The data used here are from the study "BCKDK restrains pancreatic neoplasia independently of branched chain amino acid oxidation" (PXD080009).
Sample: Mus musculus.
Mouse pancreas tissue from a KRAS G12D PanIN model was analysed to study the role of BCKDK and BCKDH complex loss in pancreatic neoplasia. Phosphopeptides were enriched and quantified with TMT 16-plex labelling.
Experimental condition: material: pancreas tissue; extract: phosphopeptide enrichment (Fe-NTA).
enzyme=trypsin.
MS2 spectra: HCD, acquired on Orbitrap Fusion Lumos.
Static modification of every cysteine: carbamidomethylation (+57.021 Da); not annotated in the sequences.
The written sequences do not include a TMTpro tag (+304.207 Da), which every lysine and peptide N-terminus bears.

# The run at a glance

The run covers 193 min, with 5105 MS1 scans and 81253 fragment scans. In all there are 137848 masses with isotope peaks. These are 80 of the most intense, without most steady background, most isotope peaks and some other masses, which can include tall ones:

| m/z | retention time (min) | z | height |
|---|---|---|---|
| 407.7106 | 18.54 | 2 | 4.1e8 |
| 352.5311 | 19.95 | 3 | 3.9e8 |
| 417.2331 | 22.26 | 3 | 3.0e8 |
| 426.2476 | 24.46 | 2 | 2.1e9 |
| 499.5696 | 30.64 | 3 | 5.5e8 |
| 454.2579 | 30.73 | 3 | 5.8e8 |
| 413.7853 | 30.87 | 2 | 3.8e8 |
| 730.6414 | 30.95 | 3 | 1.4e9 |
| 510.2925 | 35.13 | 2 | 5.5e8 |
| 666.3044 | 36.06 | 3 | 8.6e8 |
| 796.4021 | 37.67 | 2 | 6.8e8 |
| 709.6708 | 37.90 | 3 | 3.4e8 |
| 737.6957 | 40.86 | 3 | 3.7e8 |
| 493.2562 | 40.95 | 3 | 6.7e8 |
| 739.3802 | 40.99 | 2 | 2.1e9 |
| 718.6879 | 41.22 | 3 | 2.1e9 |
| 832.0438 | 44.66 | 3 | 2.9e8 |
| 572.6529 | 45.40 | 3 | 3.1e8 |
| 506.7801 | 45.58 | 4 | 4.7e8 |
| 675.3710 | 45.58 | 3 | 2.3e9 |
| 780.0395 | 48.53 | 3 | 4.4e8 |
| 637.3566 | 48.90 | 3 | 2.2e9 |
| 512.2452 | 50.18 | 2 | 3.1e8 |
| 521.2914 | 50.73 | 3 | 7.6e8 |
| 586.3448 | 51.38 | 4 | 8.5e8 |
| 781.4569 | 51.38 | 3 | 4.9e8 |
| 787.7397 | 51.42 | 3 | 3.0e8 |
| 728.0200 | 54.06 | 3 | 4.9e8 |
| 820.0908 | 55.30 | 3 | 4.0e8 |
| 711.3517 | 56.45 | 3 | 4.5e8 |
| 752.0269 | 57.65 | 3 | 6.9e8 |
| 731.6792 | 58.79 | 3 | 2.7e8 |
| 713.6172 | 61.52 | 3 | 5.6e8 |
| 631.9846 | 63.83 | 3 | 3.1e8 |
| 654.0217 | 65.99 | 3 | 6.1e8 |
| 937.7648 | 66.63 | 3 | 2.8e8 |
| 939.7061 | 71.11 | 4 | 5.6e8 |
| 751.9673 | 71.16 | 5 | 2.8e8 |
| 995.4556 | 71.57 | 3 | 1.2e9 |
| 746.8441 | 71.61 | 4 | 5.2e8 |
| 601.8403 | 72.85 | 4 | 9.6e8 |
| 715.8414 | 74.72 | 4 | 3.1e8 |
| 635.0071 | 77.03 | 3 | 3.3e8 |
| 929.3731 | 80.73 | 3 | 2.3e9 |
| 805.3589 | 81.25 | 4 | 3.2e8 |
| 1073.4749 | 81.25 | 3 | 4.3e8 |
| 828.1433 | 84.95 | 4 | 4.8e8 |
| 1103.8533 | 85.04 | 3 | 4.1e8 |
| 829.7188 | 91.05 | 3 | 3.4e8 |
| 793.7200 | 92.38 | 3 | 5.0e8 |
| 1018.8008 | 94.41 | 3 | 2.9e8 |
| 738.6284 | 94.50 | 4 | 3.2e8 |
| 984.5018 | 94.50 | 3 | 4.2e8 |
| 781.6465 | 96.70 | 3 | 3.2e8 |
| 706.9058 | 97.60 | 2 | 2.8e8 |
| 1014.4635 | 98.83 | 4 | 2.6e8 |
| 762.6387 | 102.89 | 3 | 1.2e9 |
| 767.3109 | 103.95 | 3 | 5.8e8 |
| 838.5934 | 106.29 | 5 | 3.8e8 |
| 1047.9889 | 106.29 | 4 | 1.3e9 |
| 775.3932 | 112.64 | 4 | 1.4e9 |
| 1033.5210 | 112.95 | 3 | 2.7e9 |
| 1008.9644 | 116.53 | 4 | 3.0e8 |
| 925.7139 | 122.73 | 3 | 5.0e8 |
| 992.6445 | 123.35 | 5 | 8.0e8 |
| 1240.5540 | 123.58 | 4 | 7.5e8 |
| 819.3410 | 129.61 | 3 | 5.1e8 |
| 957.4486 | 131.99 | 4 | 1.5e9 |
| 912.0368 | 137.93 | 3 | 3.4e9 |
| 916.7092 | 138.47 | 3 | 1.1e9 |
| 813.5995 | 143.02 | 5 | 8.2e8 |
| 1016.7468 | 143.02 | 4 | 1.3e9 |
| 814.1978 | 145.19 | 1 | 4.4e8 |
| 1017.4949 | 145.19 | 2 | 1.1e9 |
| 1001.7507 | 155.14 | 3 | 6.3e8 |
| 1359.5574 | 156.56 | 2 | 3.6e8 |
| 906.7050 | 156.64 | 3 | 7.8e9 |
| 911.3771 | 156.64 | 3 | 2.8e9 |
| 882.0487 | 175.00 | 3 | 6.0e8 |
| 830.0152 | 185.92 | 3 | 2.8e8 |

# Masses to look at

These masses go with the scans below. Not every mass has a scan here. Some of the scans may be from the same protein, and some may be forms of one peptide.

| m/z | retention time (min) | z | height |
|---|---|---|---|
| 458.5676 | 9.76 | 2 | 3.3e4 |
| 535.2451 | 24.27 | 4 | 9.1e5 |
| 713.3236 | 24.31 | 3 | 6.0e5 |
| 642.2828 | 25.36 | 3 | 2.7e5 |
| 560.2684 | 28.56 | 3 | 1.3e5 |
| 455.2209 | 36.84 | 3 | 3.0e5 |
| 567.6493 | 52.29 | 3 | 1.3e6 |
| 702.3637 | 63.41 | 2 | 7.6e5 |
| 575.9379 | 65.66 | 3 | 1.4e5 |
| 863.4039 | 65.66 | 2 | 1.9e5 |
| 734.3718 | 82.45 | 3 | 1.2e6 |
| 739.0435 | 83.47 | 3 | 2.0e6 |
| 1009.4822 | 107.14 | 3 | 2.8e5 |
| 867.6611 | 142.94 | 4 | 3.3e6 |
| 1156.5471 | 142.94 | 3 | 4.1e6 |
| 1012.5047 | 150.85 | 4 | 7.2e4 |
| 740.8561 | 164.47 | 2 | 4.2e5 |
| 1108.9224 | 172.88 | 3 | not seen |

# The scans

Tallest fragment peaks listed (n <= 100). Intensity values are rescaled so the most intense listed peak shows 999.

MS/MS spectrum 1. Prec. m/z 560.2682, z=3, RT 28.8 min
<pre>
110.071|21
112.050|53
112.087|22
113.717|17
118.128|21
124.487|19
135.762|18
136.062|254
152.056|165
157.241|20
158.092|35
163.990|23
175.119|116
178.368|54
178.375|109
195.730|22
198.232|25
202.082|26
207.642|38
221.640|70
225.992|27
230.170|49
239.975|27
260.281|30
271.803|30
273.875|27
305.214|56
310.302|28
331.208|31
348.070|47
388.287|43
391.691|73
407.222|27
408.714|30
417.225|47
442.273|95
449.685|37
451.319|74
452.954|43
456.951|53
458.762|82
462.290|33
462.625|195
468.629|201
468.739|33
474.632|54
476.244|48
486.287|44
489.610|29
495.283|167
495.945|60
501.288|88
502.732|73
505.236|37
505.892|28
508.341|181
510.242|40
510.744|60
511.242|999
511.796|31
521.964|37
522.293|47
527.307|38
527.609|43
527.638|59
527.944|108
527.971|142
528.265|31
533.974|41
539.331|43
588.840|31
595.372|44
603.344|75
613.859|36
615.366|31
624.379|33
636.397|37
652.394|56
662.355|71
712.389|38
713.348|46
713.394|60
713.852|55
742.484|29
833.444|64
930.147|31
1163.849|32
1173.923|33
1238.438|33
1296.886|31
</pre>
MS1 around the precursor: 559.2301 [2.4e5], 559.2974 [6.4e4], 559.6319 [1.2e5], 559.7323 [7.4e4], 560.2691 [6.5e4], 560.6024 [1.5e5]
Fragment annotation: 451.319 y1 +K, 508.341 y2 +G, 595.372 y3 +S, 652.394 y4 +G, 442.273 b1 +H, 221.640 b1++, 449.685 b5++, 527.609 p-H3PO4+++, 110.071 H immonium, 305.214 intact tag
Candidates, best first:
#1 HSS(ph)SDEGSGK 0.30
#2 HSSS(ph)DEGSGK 0.30
#3 HS(ph)SSDEGSGK 0.25
The site of the modification is ambiguous.

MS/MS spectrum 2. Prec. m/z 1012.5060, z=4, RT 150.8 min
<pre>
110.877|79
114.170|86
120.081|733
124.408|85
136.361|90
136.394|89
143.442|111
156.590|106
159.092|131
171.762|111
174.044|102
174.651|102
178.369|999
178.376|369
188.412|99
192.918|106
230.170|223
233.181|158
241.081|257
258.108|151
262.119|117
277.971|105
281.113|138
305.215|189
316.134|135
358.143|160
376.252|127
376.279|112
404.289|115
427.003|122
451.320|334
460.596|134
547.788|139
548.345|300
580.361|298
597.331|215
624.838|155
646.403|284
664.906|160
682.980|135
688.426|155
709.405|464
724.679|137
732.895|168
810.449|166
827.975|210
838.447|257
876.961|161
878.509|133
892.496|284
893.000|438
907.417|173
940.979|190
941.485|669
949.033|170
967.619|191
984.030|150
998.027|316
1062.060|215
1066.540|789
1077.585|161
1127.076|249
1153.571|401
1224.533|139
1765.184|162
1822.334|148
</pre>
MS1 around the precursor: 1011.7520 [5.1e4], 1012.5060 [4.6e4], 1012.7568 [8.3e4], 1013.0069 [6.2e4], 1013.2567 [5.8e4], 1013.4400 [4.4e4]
Fragment annotation: 451.320 y1 +K, 580.361 y2 +E, 709.405 y3 +E, 838.447 y4 +E, 1066.540 y6 +PM, 1153.571 y7 +S, 597.331 b4++, 876.961 b9++, 941.485 b10++ +E, 998.027 b11++ +I, 1062.060 b12++ +Q, 967.619 b3-H3PO4, 548.345 b4-H3PO4++, 646.403 b6-H3PO4++, 810.449 b8-H2O++, 827.975 b9-H3PO4++, 892.496 b10-H3PO4++, 949.033 b11-H3PO4++, 1077.585 b13-H3PO4++, 258.108 internal QE, 316.134 internal SPM, 358.143 internal PME, 120.081 F immonium, 305.215 intact tag, 893.000 b10-H3PO4++ 13C
Candidates, best first:
#1 FKT(ph)QPVTFDEIQEVEEEGVSPMEEEK 0.99

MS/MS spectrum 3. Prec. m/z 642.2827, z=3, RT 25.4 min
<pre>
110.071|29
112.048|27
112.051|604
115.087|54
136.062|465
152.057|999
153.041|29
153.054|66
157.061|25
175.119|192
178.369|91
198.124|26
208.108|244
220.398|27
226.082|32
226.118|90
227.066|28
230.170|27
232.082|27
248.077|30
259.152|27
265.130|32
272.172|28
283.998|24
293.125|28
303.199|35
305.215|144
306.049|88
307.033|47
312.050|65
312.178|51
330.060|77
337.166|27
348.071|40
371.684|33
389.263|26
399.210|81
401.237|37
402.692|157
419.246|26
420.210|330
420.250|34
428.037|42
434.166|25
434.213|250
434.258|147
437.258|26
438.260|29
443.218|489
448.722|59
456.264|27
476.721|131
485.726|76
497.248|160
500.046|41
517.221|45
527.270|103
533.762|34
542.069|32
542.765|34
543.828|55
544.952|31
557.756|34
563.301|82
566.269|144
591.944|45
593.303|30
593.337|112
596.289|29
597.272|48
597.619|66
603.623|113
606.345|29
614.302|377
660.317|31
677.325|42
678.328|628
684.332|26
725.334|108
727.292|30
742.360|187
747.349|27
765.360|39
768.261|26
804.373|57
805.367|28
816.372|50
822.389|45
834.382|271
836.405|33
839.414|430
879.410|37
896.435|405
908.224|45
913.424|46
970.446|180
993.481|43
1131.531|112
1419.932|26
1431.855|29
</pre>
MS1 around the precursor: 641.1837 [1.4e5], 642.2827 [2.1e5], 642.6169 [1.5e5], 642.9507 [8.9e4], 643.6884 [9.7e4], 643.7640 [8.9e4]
Fragment annotation: 175.119 y1 +R, 312.178 y2 +H, 399.210 y3 +S, 527.270 y4 +Q, 614.302 y5 +S, 742.360 y6 +Q, 371.684 y6++, 839.414 y7 +P, 420.210 y7++, 896.435 y8 +G, 448.722 y8++, 993.481 y9 +P, 497.248 y9++, 434.258 b1 +E, 563.301 b2 +E, 678.328 b3 +D, 765.360 b4 +S, 596.289 y5-H2O, 597.272 y5-NH3, 725.334 y6-NH3, 822.389 y7-NH3, 879.410 y8-NH3, 660.317 b3-H2O, 747.349 b4-H2O, 834.382 b5-H3PO4, 110.071 H immonium, 305.215 intact tag
Candidates, best first:
#1 EEDSS(ph)PGPQSQSHR 0.95

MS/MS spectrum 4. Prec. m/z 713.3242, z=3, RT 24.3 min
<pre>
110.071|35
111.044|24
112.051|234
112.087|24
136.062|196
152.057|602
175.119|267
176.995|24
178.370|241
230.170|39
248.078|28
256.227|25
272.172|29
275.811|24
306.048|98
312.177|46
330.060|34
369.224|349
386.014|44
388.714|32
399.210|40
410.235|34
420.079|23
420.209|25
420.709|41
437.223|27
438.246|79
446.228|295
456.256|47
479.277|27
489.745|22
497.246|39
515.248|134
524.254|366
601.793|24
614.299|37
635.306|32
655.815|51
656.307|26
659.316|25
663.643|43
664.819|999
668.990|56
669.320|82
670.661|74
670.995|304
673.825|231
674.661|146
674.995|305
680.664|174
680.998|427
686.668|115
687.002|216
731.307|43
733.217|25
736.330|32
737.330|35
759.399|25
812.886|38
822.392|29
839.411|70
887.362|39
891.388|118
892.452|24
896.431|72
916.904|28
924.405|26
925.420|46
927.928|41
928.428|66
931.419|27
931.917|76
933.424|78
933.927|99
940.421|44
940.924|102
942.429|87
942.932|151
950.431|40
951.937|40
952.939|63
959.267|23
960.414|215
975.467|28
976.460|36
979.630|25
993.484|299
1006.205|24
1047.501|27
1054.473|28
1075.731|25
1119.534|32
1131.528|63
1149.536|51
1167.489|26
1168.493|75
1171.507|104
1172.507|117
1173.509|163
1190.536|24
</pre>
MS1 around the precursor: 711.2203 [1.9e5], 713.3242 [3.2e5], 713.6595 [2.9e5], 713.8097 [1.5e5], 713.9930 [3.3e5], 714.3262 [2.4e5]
Relative to scan 3, the neutral mass is about 213.12 Da heavier. Recurring here: that scan's y2, y3, y5, y7, y7++, y8, y9 and y9++.
Fragment annotation: 175.119 y1 +R, 312.177 y2 +H, 399.210 y3 +S, 614.299 y5 +SQ, 839.411 y7 +PQ, 420.209 y7++, 896.431 y8 +G, 993.484 y9 +P, 497.246 y9++, 388.714 b4++, 446.228 b5++ +D, 489.745 b6++ +S, 822.392 y7-NH3, 975.467 y9-H2O, 976.460 y9-NH3, 1149.536 y11-H3PO4, 759.399 b4-NH3, 437.223 b5-H2O++, 1047.501 b7-H3PO4, 524.254 b7-H3PO4++, 680.664 p-H3PO4+++, 110.071 H immonium, 112.087 R-NH3 immonium
Candidates, best first:
#1 GREEDSS(ph)PGPQSQSHR 0.98

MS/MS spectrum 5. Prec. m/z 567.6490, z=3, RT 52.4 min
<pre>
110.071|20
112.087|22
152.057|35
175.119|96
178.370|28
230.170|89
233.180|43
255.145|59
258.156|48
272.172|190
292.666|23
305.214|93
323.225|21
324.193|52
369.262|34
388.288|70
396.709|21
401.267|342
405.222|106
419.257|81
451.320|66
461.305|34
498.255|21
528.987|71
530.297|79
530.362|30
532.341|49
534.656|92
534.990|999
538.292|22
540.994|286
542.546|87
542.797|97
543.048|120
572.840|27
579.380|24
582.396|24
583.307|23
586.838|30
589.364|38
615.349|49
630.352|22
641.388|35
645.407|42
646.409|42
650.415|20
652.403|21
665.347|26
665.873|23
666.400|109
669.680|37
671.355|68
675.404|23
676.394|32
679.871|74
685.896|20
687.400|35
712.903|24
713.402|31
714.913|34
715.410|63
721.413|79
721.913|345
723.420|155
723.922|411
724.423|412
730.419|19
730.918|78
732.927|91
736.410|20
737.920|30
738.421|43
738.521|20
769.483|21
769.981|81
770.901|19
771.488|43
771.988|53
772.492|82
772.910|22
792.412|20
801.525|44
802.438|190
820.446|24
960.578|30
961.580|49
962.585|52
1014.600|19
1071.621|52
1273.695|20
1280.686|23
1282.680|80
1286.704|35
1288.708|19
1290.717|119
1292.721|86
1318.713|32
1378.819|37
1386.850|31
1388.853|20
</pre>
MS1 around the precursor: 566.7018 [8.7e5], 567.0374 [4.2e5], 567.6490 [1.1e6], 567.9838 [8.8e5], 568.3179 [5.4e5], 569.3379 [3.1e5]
Fragment annotation: 175.119 y1 +R, 272.172 y2 +P, 801.525 y4 +PK, 401.267 y4++, 1282.680 y9, 419.257 b1 +N, 532.341 b2 +L, 589.364 b3 +G, 676.394 b4 +S, 255.145 y2-NH3, 1014.600 y7-H3PO4, 1071.621 y8-H3PO4, 715.410 b5-H2O, 802.438 b6-H3PO4, 666.400 b8-H3PO4++, 534.990 p-H3PO4+++, 112.087 R-NH3 immonium, 305.214 intact tag
Candidates, best first:
#1 NLGSGS(ph)PKPR 0.95

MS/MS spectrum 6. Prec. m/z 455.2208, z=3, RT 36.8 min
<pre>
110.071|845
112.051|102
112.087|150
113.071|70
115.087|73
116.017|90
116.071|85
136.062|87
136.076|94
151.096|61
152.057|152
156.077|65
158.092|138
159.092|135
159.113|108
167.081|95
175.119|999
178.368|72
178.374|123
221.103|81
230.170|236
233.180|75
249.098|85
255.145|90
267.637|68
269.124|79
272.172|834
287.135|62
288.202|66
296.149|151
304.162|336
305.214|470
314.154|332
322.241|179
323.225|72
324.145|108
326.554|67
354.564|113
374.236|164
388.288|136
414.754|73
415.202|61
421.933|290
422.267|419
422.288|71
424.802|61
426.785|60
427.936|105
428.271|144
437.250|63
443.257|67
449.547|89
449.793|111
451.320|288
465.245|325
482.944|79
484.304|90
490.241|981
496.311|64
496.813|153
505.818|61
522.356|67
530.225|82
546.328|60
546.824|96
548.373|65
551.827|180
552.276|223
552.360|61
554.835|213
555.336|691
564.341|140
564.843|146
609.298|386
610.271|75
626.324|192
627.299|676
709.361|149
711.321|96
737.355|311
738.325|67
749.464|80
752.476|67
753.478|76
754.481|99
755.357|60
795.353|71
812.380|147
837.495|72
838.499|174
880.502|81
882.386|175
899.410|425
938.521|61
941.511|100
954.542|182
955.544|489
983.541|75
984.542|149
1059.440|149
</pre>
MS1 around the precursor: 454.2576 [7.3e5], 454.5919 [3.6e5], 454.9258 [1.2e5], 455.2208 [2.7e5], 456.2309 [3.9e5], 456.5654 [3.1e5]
Fragment annotation: 175.119 y1 +R, 304.162 y2 +E, 490.241 y3 +W, 627.299 y4 +H, 314.154 y4++, 755.357 y5 +Q, 812.380 y6 +G, 899.410 y7 +S, 465.245 b1 +C, 552.276 b2 +S, 609.298 b3 +G, 737.355 b4 +Q, 158.092 y1-NH3, 287.135 y2-NH3, 610.271 y4-NH3, 738.325 y5-NH3, 795.353 y6-NH3, 882.386 y7-NH3, 437.250 a1, 709.361 a4, 449.547 p-NH3+++, 110.071 H immonium, 112.087 R-NH3 immonium, 159.092 W immonium, 305.214 intact tag
Candidates, best first:
#1 CSGQHWER 0.99

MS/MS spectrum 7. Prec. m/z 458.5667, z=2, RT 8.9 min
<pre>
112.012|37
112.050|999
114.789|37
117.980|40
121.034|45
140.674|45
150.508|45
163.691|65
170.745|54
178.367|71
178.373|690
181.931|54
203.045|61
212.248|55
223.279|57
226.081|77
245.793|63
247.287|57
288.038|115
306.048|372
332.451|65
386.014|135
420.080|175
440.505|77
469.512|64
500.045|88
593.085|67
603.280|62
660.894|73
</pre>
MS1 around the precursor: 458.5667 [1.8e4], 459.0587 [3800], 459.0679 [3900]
Fragment annotation: nothing assigned
Candidates, best first: no confident match

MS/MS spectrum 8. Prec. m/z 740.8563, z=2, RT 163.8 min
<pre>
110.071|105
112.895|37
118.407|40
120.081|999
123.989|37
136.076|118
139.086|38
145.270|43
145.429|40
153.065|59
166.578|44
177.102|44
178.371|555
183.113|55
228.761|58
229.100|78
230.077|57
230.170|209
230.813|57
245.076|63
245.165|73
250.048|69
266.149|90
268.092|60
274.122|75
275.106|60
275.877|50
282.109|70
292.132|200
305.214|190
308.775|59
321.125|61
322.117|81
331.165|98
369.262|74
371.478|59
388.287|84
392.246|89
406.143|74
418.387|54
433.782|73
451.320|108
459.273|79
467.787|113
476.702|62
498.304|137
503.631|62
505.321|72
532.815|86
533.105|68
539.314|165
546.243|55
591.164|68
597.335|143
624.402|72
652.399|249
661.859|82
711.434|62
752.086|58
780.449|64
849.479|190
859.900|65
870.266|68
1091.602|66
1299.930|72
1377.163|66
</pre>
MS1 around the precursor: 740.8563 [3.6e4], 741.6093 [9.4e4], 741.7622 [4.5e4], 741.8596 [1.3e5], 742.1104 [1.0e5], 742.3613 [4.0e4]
Fragment annotation: 292.132 y2 +CL, 392.246 b1 +S, 539.314 b2 +F, 652.399 b3 +L, 780.449 b4 +Q, 274.122 y2-H2O, 849.479 b5-H3PO4, 1091.602 b7-H3PO4, 624.402 a3, 120.081 F immonium, 305.214 intact tag
Candidates, best first:
#1 SFLQS(ph)LECL 0.99

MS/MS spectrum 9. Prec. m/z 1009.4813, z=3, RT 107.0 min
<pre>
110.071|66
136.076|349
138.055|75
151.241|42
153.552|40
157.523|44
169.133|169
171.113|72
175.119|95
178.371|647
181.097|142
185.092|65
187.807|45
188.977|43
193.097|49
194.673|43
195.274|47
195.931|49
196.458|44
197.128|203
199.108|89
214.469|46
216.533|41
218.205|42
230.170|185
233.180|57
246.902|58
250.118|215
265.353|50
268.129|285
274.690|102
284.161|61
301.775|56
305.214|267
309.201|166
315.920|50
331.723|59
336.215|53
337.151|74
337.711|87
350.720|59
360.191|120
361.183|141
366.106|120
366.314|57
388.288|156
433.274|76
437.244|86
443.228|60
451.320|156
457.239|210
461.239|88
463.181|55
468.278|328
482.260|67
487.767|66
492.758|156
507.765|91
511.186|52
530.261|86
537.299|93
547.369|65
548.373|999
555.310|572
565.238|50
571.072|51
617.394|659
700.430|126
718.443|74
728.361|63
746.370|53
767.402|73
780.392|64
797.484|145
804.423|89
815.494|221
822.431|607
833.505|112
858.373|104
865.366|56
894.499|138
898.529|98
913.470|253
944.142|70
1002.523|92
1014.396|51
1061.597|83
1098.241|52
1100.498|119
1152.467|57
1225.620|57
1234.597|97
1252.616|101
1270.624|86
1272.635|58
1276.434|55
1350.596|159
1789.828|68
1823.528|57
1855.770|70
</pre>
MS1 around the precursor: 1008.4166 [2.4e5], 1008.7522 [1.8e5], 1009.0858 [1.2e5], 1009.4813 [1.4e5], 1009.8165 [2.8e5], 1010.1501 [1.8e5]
Fragment annotation: 451.320 y1 +K, 548.373 y2 +P, 274.690 y2++, 913.470 y5 +PTS(ph), 457.239 y5++, 507.765 y6++ +T, 468.278 b1 +Y, 555.310 b2 +S, 617.394 y3-H3PO4, 309.201 y3-H3PO4++, 718.443 y4-H3PO4, 815.494 y5-H3PO4, 537.299 b2-H2O, 822.431 b5-H3PO4, 1100.498 b7-H2O, 1270.624 b9-H3PO4, 1350.596 b9-H2O, 169.133 internal PV-CO, 171.113 internal PT-CO, 181.097 internal PT-H2O, 185.092 internal SP, 197.128 internal PV, 199.108 internal PT, 284.161 internal SPV, 360.191 internal PVY, 366.106 internal PTS(ph), 461.239 internal PVYT, 482.260 internal PTSPV, 136.076 Y immonium, 305.214 intact tag
Candidates, best first:
#1 YSPTS(ph)PTYSPTSPVYTPTS(ph)PK 0.85
#2 YSPT(ph)SPTYSPTSPVYTPTS(ph)PK 0.10
The site of the modification is ambiguous.

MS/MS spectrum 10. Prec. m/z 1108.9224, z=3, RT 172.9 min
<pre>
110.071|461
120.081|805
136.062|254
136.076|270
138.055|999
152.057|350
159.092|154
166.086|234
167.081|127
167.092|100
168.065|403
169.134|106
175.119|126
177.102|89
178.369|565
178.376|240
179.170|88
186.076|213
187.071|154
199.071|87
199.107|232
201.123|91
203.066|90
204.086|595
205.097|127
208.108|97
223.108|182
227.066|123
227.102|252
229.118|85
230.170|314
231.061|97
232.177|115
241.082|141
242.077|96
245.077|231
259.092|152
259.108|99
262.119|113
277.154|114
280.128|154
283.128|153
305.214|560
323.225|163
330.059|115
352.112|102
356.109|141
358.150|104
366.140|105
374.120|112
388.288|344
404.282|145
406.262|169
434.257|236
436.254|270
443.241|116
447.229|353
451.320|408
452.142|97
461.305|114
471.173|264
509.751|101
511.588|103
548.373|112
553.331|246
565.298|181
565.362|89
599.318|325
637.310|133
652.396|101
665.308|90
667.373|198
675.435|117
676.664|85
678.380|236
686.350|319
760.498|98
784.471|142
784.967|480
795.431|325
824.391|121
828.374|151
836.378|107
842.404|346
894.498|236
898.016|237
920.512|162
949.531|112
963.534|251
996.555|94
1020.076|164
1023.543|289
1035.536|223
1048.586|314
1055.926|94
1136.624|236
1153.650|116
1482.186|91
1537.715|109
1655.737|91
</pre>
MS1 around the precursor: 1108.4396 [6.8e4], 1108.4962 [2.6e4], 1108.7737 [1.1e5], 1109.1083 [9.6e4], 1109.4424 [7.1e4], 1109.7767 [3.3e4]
Fragment annotation: 283.128 y2 +TY, 406.262 b1 +T, 553.331 b2 +F, 667.373 b3 +N, 795.431 b4 +Q, 894.498 b5 +V, 1023.543 b6 +E, 1136.624 b7 +I, 784.967 b8++ +K, 898.016 b10++ +PE, 963.534 b11++ +M, 1020.076 b12++ +I, 1048.586 b13++ +G, 358.150 internal GHY, 665.308 internal PEMIGH, 675.435 internal EIK, 110.071 H immonium, 120.081 F immonium, 136.076 Y immonium, 305.214 intact tag
Candidates, best first:
#1 TFNQVEIKPEMIGHYLGEFSITY 0.99

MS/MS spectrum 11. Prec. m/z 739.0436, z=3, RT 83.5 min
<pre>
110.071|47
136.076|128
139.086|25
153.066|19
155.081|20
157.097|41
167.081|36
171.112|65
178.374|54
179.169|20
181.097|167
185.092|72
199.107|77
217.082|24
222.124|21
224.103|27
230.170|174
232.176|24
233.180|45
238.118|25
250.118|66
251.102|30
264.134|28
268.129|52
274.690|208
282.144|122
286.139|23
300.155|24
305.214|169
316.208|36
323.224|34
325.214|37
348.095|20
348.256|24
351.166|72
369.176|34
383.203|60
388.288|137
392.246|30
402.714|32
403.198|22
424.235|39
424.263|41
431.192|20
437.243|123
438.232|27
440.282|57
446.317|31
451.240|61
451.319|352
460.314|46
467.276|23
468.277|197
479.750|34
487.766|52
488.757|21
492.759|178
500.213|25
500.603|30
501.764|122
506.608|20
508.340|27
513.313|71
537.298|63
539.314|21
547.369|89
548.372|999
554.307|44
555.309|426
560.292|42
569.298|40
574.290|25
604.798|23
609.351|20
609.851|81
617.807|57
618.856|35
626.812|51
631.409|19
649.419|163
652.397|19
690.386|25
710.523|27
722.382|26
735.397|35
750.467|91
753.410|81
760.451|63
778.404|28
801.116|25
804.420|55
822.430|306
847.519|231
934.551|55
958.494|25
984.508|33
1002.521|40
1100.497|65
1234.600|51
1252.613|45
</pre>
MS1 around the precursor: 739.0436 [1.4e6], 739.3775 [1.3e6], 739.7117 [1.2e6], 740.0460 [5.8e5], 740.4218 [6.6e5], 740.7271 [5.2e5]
Fragment annotation: 451.319 y1 +K, 548.372 y2 +P, 274.690 y2++, 649.419 y3 +T, 325.214 y3++, 750.467 y4 +T, 847.519 y5 +P, 424.263 y5++, 934.551 y6 +S, 468.277 b1 +Y, 555.309 b2 +S, 753.410 b4 +PT, 631.409 y3-H2O, 316.208 y3-H2O++, 537.298 b2-H2O, 735.397 b4-H2O, 822.430 b5-H3PO4, 1100.497 b7-H2O, 440.282 a1, 157.097 internal SP-CO, 167.081 internal SP-H2O, 171.112 internal PT-CO, 181.097 internal PT-H2O, 185.092 internal SP, 199.107 internal PT, 251.102 internal YS, 268.129 internal SPT-H2O, 282.144 internal PTT-H2O, 286.139 internal SPT, 300.155 internal PTT, 136.076 Y immonium, 305.214 intact tag
Candidates, best first:
#1 YSPTS(ph)PTYSPTTPK 0.95

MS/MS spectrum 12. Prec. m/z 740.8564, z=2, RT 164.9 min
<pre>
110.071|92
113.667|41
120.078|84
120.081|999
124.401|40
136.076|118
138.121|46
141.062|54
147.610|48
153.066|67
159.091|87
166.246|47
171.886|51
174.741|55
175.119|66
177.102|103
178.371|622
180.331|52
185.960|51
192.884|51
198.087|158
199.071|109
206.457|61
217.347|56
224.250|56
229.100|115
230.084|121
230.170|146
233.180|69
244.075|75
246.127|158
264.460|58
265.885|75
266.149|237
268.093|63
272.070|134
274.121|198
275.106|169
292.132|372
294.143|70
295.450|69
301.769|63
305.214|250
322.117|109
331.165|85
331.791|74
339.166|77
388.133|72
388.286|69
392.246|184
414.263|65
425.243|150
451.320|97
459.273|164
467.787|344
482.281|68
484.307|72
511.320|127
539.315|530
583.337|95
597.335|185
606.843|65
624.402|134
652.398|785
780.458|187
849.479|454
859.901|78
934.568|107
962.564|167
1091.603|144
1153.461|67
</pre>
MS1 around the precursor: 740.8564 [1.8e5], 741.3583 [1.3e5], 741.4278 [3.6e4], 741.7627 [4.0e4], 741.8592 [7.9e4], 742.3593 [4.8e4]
Same precursor as scan 8. Recurring here: that scan's b1, b2, b3, b4 and y2.
Fragment annotation: 292.132 y2 +CL, 392.246 b1 +S, 539.315 b2 +F, 652.398 b3 +L, 780.458 b4 +Q, 274.121 y2-H2O, 849.479 b5-H3PO4, 962.564 b6-H3PO4, 1091.603 b7-H3PO4, 511.320 a2, 624.402 a3, 120.081 F immonium, 305.214 intact tag
Candidates, best first:
#1 SFLQS(ph)LECL 0.99

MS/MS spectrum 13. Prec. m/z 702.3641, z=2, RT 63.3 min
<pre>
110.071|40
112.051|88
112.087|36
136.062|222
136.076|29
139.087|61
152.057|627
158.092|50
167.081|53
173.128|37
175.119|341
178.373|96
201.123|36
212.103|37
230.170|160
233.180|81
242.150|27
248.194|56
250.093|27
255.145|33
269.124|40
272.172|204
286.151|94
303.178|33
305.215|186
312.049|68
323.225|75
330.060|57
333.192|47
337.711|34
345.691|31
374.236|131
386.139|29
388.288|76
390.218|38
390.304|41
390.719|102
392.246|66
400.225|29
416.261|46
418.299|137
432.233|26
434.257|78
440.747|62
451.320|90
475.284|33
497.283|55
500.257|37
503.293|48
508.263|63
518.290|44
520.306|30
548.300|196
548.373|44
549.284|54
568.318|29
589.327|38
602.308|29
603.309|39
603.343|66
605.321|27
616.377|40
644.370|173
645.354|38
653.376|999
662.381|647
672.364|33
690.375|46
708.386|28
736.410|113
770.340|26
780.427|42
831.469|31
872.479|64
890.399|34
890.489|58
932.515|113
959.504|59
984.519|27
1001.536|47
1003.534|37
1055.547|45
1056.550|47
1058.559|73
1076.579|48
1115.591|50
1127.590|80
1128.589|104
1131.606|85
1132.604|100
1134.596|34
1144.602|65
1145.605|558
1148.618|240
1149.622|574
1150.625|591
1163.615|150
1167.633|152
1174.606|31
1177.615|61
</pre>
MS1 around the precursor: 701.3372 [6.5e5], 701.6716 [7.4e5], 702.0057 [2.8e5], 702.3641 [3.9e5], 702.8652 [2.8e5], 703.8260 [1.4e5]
Fragment annotation: 175.119 y1 +R, 303.178 y2 +Q, 416.261 y3 +L, 503.293 y4 +S, 616.377 y5 +L, 831.469 y7 +QS, 932.515 y8 +T, 158.092 y1-NH3, 286.151 y2-NH3, 475.284 b2-H3PO4, 603.343 b3-H3PO4, 690.375 b4-H3PO4, 770.340 b4-H2O, 890.489 b6-H3PO4, 653.376 p-H3PO4++, 112.087 R-NH3 immonium, 305.215 intact tag
Candidates, best first:
#1 S(ph)TQSLSLQR 0.90
#2 ST(ph)QSLSLQR 0.05
The site of the modification is ambiguous.

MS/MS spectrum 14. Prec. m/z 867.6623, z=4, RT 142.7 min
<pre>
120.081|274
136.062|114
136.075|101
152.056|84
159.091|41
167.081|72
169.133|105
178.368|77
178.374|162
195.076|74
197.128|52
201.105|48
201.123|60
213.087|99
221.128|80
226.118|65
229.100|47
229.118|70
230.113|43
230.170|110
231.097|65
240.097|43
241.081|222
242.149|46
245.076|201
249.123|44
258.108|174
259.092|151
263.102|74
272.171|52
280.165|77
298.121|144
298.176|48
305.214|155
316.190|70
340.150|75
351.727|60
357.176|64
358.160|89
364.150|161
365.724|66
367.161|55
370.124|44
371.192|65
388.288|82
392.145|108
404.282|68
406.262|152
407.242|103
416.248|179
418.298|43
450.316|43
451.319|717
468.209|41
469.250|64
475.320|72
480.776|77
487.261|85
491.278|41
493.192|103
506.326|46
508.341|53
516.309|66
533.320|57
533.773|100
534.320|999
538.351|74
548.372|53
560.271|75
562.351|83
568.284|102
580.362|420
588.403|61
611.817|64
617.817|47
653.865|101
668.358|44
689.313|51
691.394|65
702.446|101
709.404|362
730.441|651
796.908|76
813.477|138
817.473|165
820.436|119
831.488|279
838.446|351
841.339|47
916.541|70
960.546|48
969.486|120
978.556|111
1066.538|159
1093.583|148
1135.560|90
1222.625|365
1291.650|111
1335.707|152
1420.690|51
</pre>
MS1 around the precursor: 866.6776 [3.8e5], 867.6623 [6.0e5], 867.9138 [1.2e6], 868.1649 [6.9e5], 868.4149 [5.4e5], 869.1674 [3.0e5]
Relative to scan 2, the neutral mass is about 579.37 Da lighter. The peaks in common include that scan's y1, y2, y3, y4 and y6.
Fragment annotation: 451.319 y1 +K, 580.362 y2 +E, 709.404 y3 +E, 838.446 y4 +E, 969.486 y5 +M, 1066.538 y6 +P, 533.773 y6++, 406.262 b1 +T, 534.320 b2 +Q, 730.441 b4 +PV, 831.488 b5 +T, 978.556 b6 +F, 1093.583 b7 +D, 1222.625 b8 +E, 1335.707 b9 +I, 562.351 y2-H2O, 691.394 y3-H2O, 820.436 y4-H2O, 1135.560 y7-H3PO4, 568.284 y7-H3PO4++, 617.817 y8-H3PO4++, 1291.650 y9-H3PO4, 1420.690 y10-H3PO4, 516.309 b2-H2O, 813.477 b5-H2O, 960.546 b6-H2O, 506.326 a2, 702.446 a4, 169.133 internal PV-CO, 197.128 internal PV, 201.105 internal PM-CO, 201.123 internal VT, 221.128 internal TF-CO, 226.118 internal QP, 229.100 internal PM, 229.118 internal EV, 230.113 internal QE-CO, 231.097 internal EE-CO, 240.097 internal QE-H2O, 241.081 internal EE-H2O, 242.149 internal IQ, 245.076 internal DE, 249.123 internal TF, 258.108 internal QE, 259.092 internal EE, 263.102 internal FD, 280.165 internal PVT-H2O, 298.176 internal PVT, 340.150 internal DEI-H2O, 357.176 internal QEV, 358.160 internal DEI, 364.150 internal TFD, 371.192 internal EIQ, 392.145 internal FDE, 493.192 internal TFDE, 560.271 internal PVTFD, 689.313 internal PVTFDE, 120.081 F immonium, 305.214 intact tag
Candidates, best first:
#1 TQPVTFDEIQEVEEEGVS(ph)PMEEEK 0.99

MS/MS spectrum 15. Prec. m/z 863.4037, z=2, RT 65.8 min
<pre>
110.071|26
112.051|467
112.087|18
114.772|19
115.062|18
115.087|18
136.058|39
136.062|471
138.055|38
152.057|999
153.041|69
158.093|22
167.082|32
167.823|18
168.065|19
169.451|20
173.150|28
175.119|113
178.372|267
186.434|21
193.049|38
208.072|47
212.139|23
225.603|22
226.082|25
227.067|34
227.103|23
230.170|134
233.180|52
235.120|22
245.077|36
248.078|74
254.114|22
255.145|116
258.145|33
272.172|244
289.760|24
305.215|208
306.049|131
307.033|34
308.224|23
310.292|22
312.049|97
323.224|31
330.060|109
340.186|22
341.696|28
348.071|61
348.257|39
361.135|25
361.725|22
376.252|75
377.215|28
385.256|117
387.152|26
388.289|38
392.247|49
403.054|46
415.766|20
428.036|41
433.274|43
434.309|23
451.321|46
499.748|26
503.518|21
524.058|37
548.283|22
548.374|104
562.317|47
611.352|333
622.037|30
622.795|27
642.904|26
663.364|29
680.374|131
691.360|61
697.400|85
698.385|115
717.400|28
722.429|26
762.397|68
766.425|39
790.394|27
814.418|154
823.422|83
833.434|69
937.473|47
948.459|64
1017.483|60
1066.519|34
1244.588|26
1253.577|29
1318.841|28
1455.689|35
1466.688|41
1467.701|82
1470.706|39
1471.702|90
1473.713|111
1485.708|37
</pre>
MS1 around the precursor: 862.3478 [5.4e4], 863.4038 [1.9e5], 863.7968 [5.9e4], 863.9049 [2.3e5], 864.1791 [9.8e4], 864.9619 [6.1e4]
Fragment annotation: 175.119 y1 +R, 272.172 y2 +P, 385.256 y3 +L, 611.352 y5 +PE, 376.252 b1 +A, 433.274 b2 +G, 562.317 b3 +E, 691.360 b4 +E, 762.397 b5 +A, 833.434 b6 +A, 948.459 b7 +D, 158.093 y1-NH3, 255.145 y2-NH3, 680.374 y6-H3PO4, 937.473 y9-H3PO4, 1066.519 y10-H3PO4, 1017.483 b8-H3PO4, 348.257 a1, 663.364 a4, 814.418 p-H3PO4++, 340.186 internal PEL, 387.152 internal GEEA, 112.087 R-NH3 immonium, 305.215 intact tag
Candidates, best first:
#1 AGEEAADS(ph)PELPR 0.99

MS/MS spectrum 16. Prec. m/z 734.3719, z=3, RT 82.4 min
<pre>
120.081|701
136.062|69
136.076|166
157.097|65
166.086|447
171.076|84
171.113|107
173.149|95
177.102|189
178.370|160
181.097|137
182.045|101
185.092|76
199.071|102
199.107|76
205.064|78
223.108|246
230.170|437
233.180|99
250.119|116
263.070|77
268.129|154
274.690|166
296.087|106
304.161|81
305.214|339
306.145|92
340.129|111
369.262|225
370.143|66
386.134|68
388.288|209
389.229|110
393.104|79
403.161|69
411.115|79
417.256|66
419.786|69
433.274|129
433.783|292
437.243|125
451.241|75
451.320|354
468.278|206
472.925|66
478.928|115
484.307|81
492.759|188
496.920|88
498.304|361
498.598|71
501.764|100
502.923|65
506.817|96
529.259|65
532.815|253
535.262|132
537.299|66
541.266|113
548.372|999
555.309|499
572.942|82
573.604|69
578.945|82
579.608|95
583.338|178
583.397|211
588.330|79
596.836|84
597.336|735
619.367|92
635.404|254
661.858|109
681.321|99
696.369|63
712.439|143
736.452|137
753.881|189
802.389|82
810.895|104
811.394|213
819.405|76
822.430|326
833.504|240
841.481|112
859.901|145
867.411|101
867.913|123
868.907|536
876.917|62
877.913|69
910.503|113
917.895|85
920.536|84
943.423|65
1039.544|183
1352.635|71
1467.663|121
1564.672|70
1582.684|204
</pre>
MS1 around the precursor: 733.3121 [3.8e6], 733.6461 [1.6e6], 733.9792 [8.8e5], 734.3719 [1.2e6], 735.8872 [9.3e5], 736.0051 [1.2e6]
Fragment annotation: 451.320 y1 +K, 548.372 y2 +P, 274.690 y2++, 635.404 y3 +S, 736.452 y4 +T, 833.504 y5 +P, 417.256 y5++, 920.536 y6 +S, 867.411 y13++, 468.278 b1 +Y, 555.309 b2 +S, 537.299 b2-H2O, 822.430 b5-H3PO4, 136.076 Y immonium, 305.214 intact tag, 867.913 y13++ 13C
Candidates, best first:
#1 YSPTS(ph)PTYSPTSPK 0.80
#2 YSPT(ph)SPTYSPTSPK 0.10
The site of the modification is ambiguous.

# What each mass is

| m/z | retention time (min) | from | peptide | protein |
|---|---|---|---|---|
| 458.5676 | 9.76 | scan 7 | not assigned | - |
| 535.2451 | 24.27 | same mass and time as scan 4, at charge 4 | GREEDSS(ph)PGPQSQSHR | Zrsr2-ps1 |
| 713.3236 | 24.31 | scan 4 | GREEDSS(ph)PGPQSQSHR | Zrsr2-ps1 |
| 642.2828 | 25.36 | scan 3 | EEDSS(ph)PGPQSQSHR | Zrsr2-ps1 |
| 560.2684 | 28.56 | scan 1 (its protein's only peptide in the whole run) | HSS(ph)SDEGSGK (site uncertain) | Ccnt2 (rests on one peptide) |
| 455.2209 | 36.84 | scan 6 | CSGQHWER | Sdf2l1 |
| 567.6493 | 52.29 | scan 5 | NLGSGS(ph)PKPR | Dpysl2 |
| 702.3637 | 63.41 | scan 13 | S(ph)TQSLSLQR (site uncertain) | Ag2 |
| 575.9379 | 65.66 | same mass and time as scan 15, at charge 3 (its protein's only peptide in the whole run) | AGEEAADS(ph)PELPR | Fdx2 (rests on one peptide) |
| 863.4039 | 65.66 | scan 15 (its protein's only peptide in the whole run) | AGEEAADS(ph)PELPR | Fdx2 (rests on one peptide) |
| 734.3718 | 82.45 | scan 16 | YSPTS(ph)PTYSPTSPK (site uncertain) | Polr2a |
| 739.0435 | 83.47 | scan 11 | YSPTS(ph)PTYSPTTPK | Polr2a |
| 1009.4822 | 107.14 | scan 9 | YSPTS(ph)PTYSPTSPVYTPTS(ph)PK (site uncertain) | Polr2a |
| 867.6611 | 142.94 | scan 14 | TQPVTFDEIQEVEEEGVS(ph)PMEEEK | Ag2 |
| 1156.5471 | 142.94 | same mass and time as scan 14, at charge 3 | TQPVTFDEIQEVEEEGVS(ph)PMEEEK | Ag2 |
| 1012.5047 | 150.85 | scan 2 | FKT(ph)QPVTFDEIQEVEEEGVSPMEEEK | Ag2 |
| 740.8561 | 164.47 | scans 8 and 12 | SFLQS(ph)LECL | Ag2 |
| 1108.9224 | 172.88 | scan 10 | TFNQVEIKPEMIGHYLGEFSITY | Rps15 |

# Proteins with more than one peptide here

- Scans 2, 8, 12, 13 and 14: 4 peptides of Uncharacterized protein C11orf96 homolog (Ag2, Q3UPL5). These scans cover residues 177-202, 206-214 and 217-225 of its 246 residues.
- Scans 3 and 4: 2 peptides of U2 small nuclear ribonucleoprotein auxiliary factor 35 kDa subunit-related protein 2-like (Zrsr2-ps1, Q64707). These scans cover residues 412-427 of its 428 residues.
- Scans 9, 11 and 16: 3 peptides of DNA-directed RNA polymerase II subunit RPB1 (Polr2a, P08775). These scans cover residues 1874-1922 of its 1970 residues.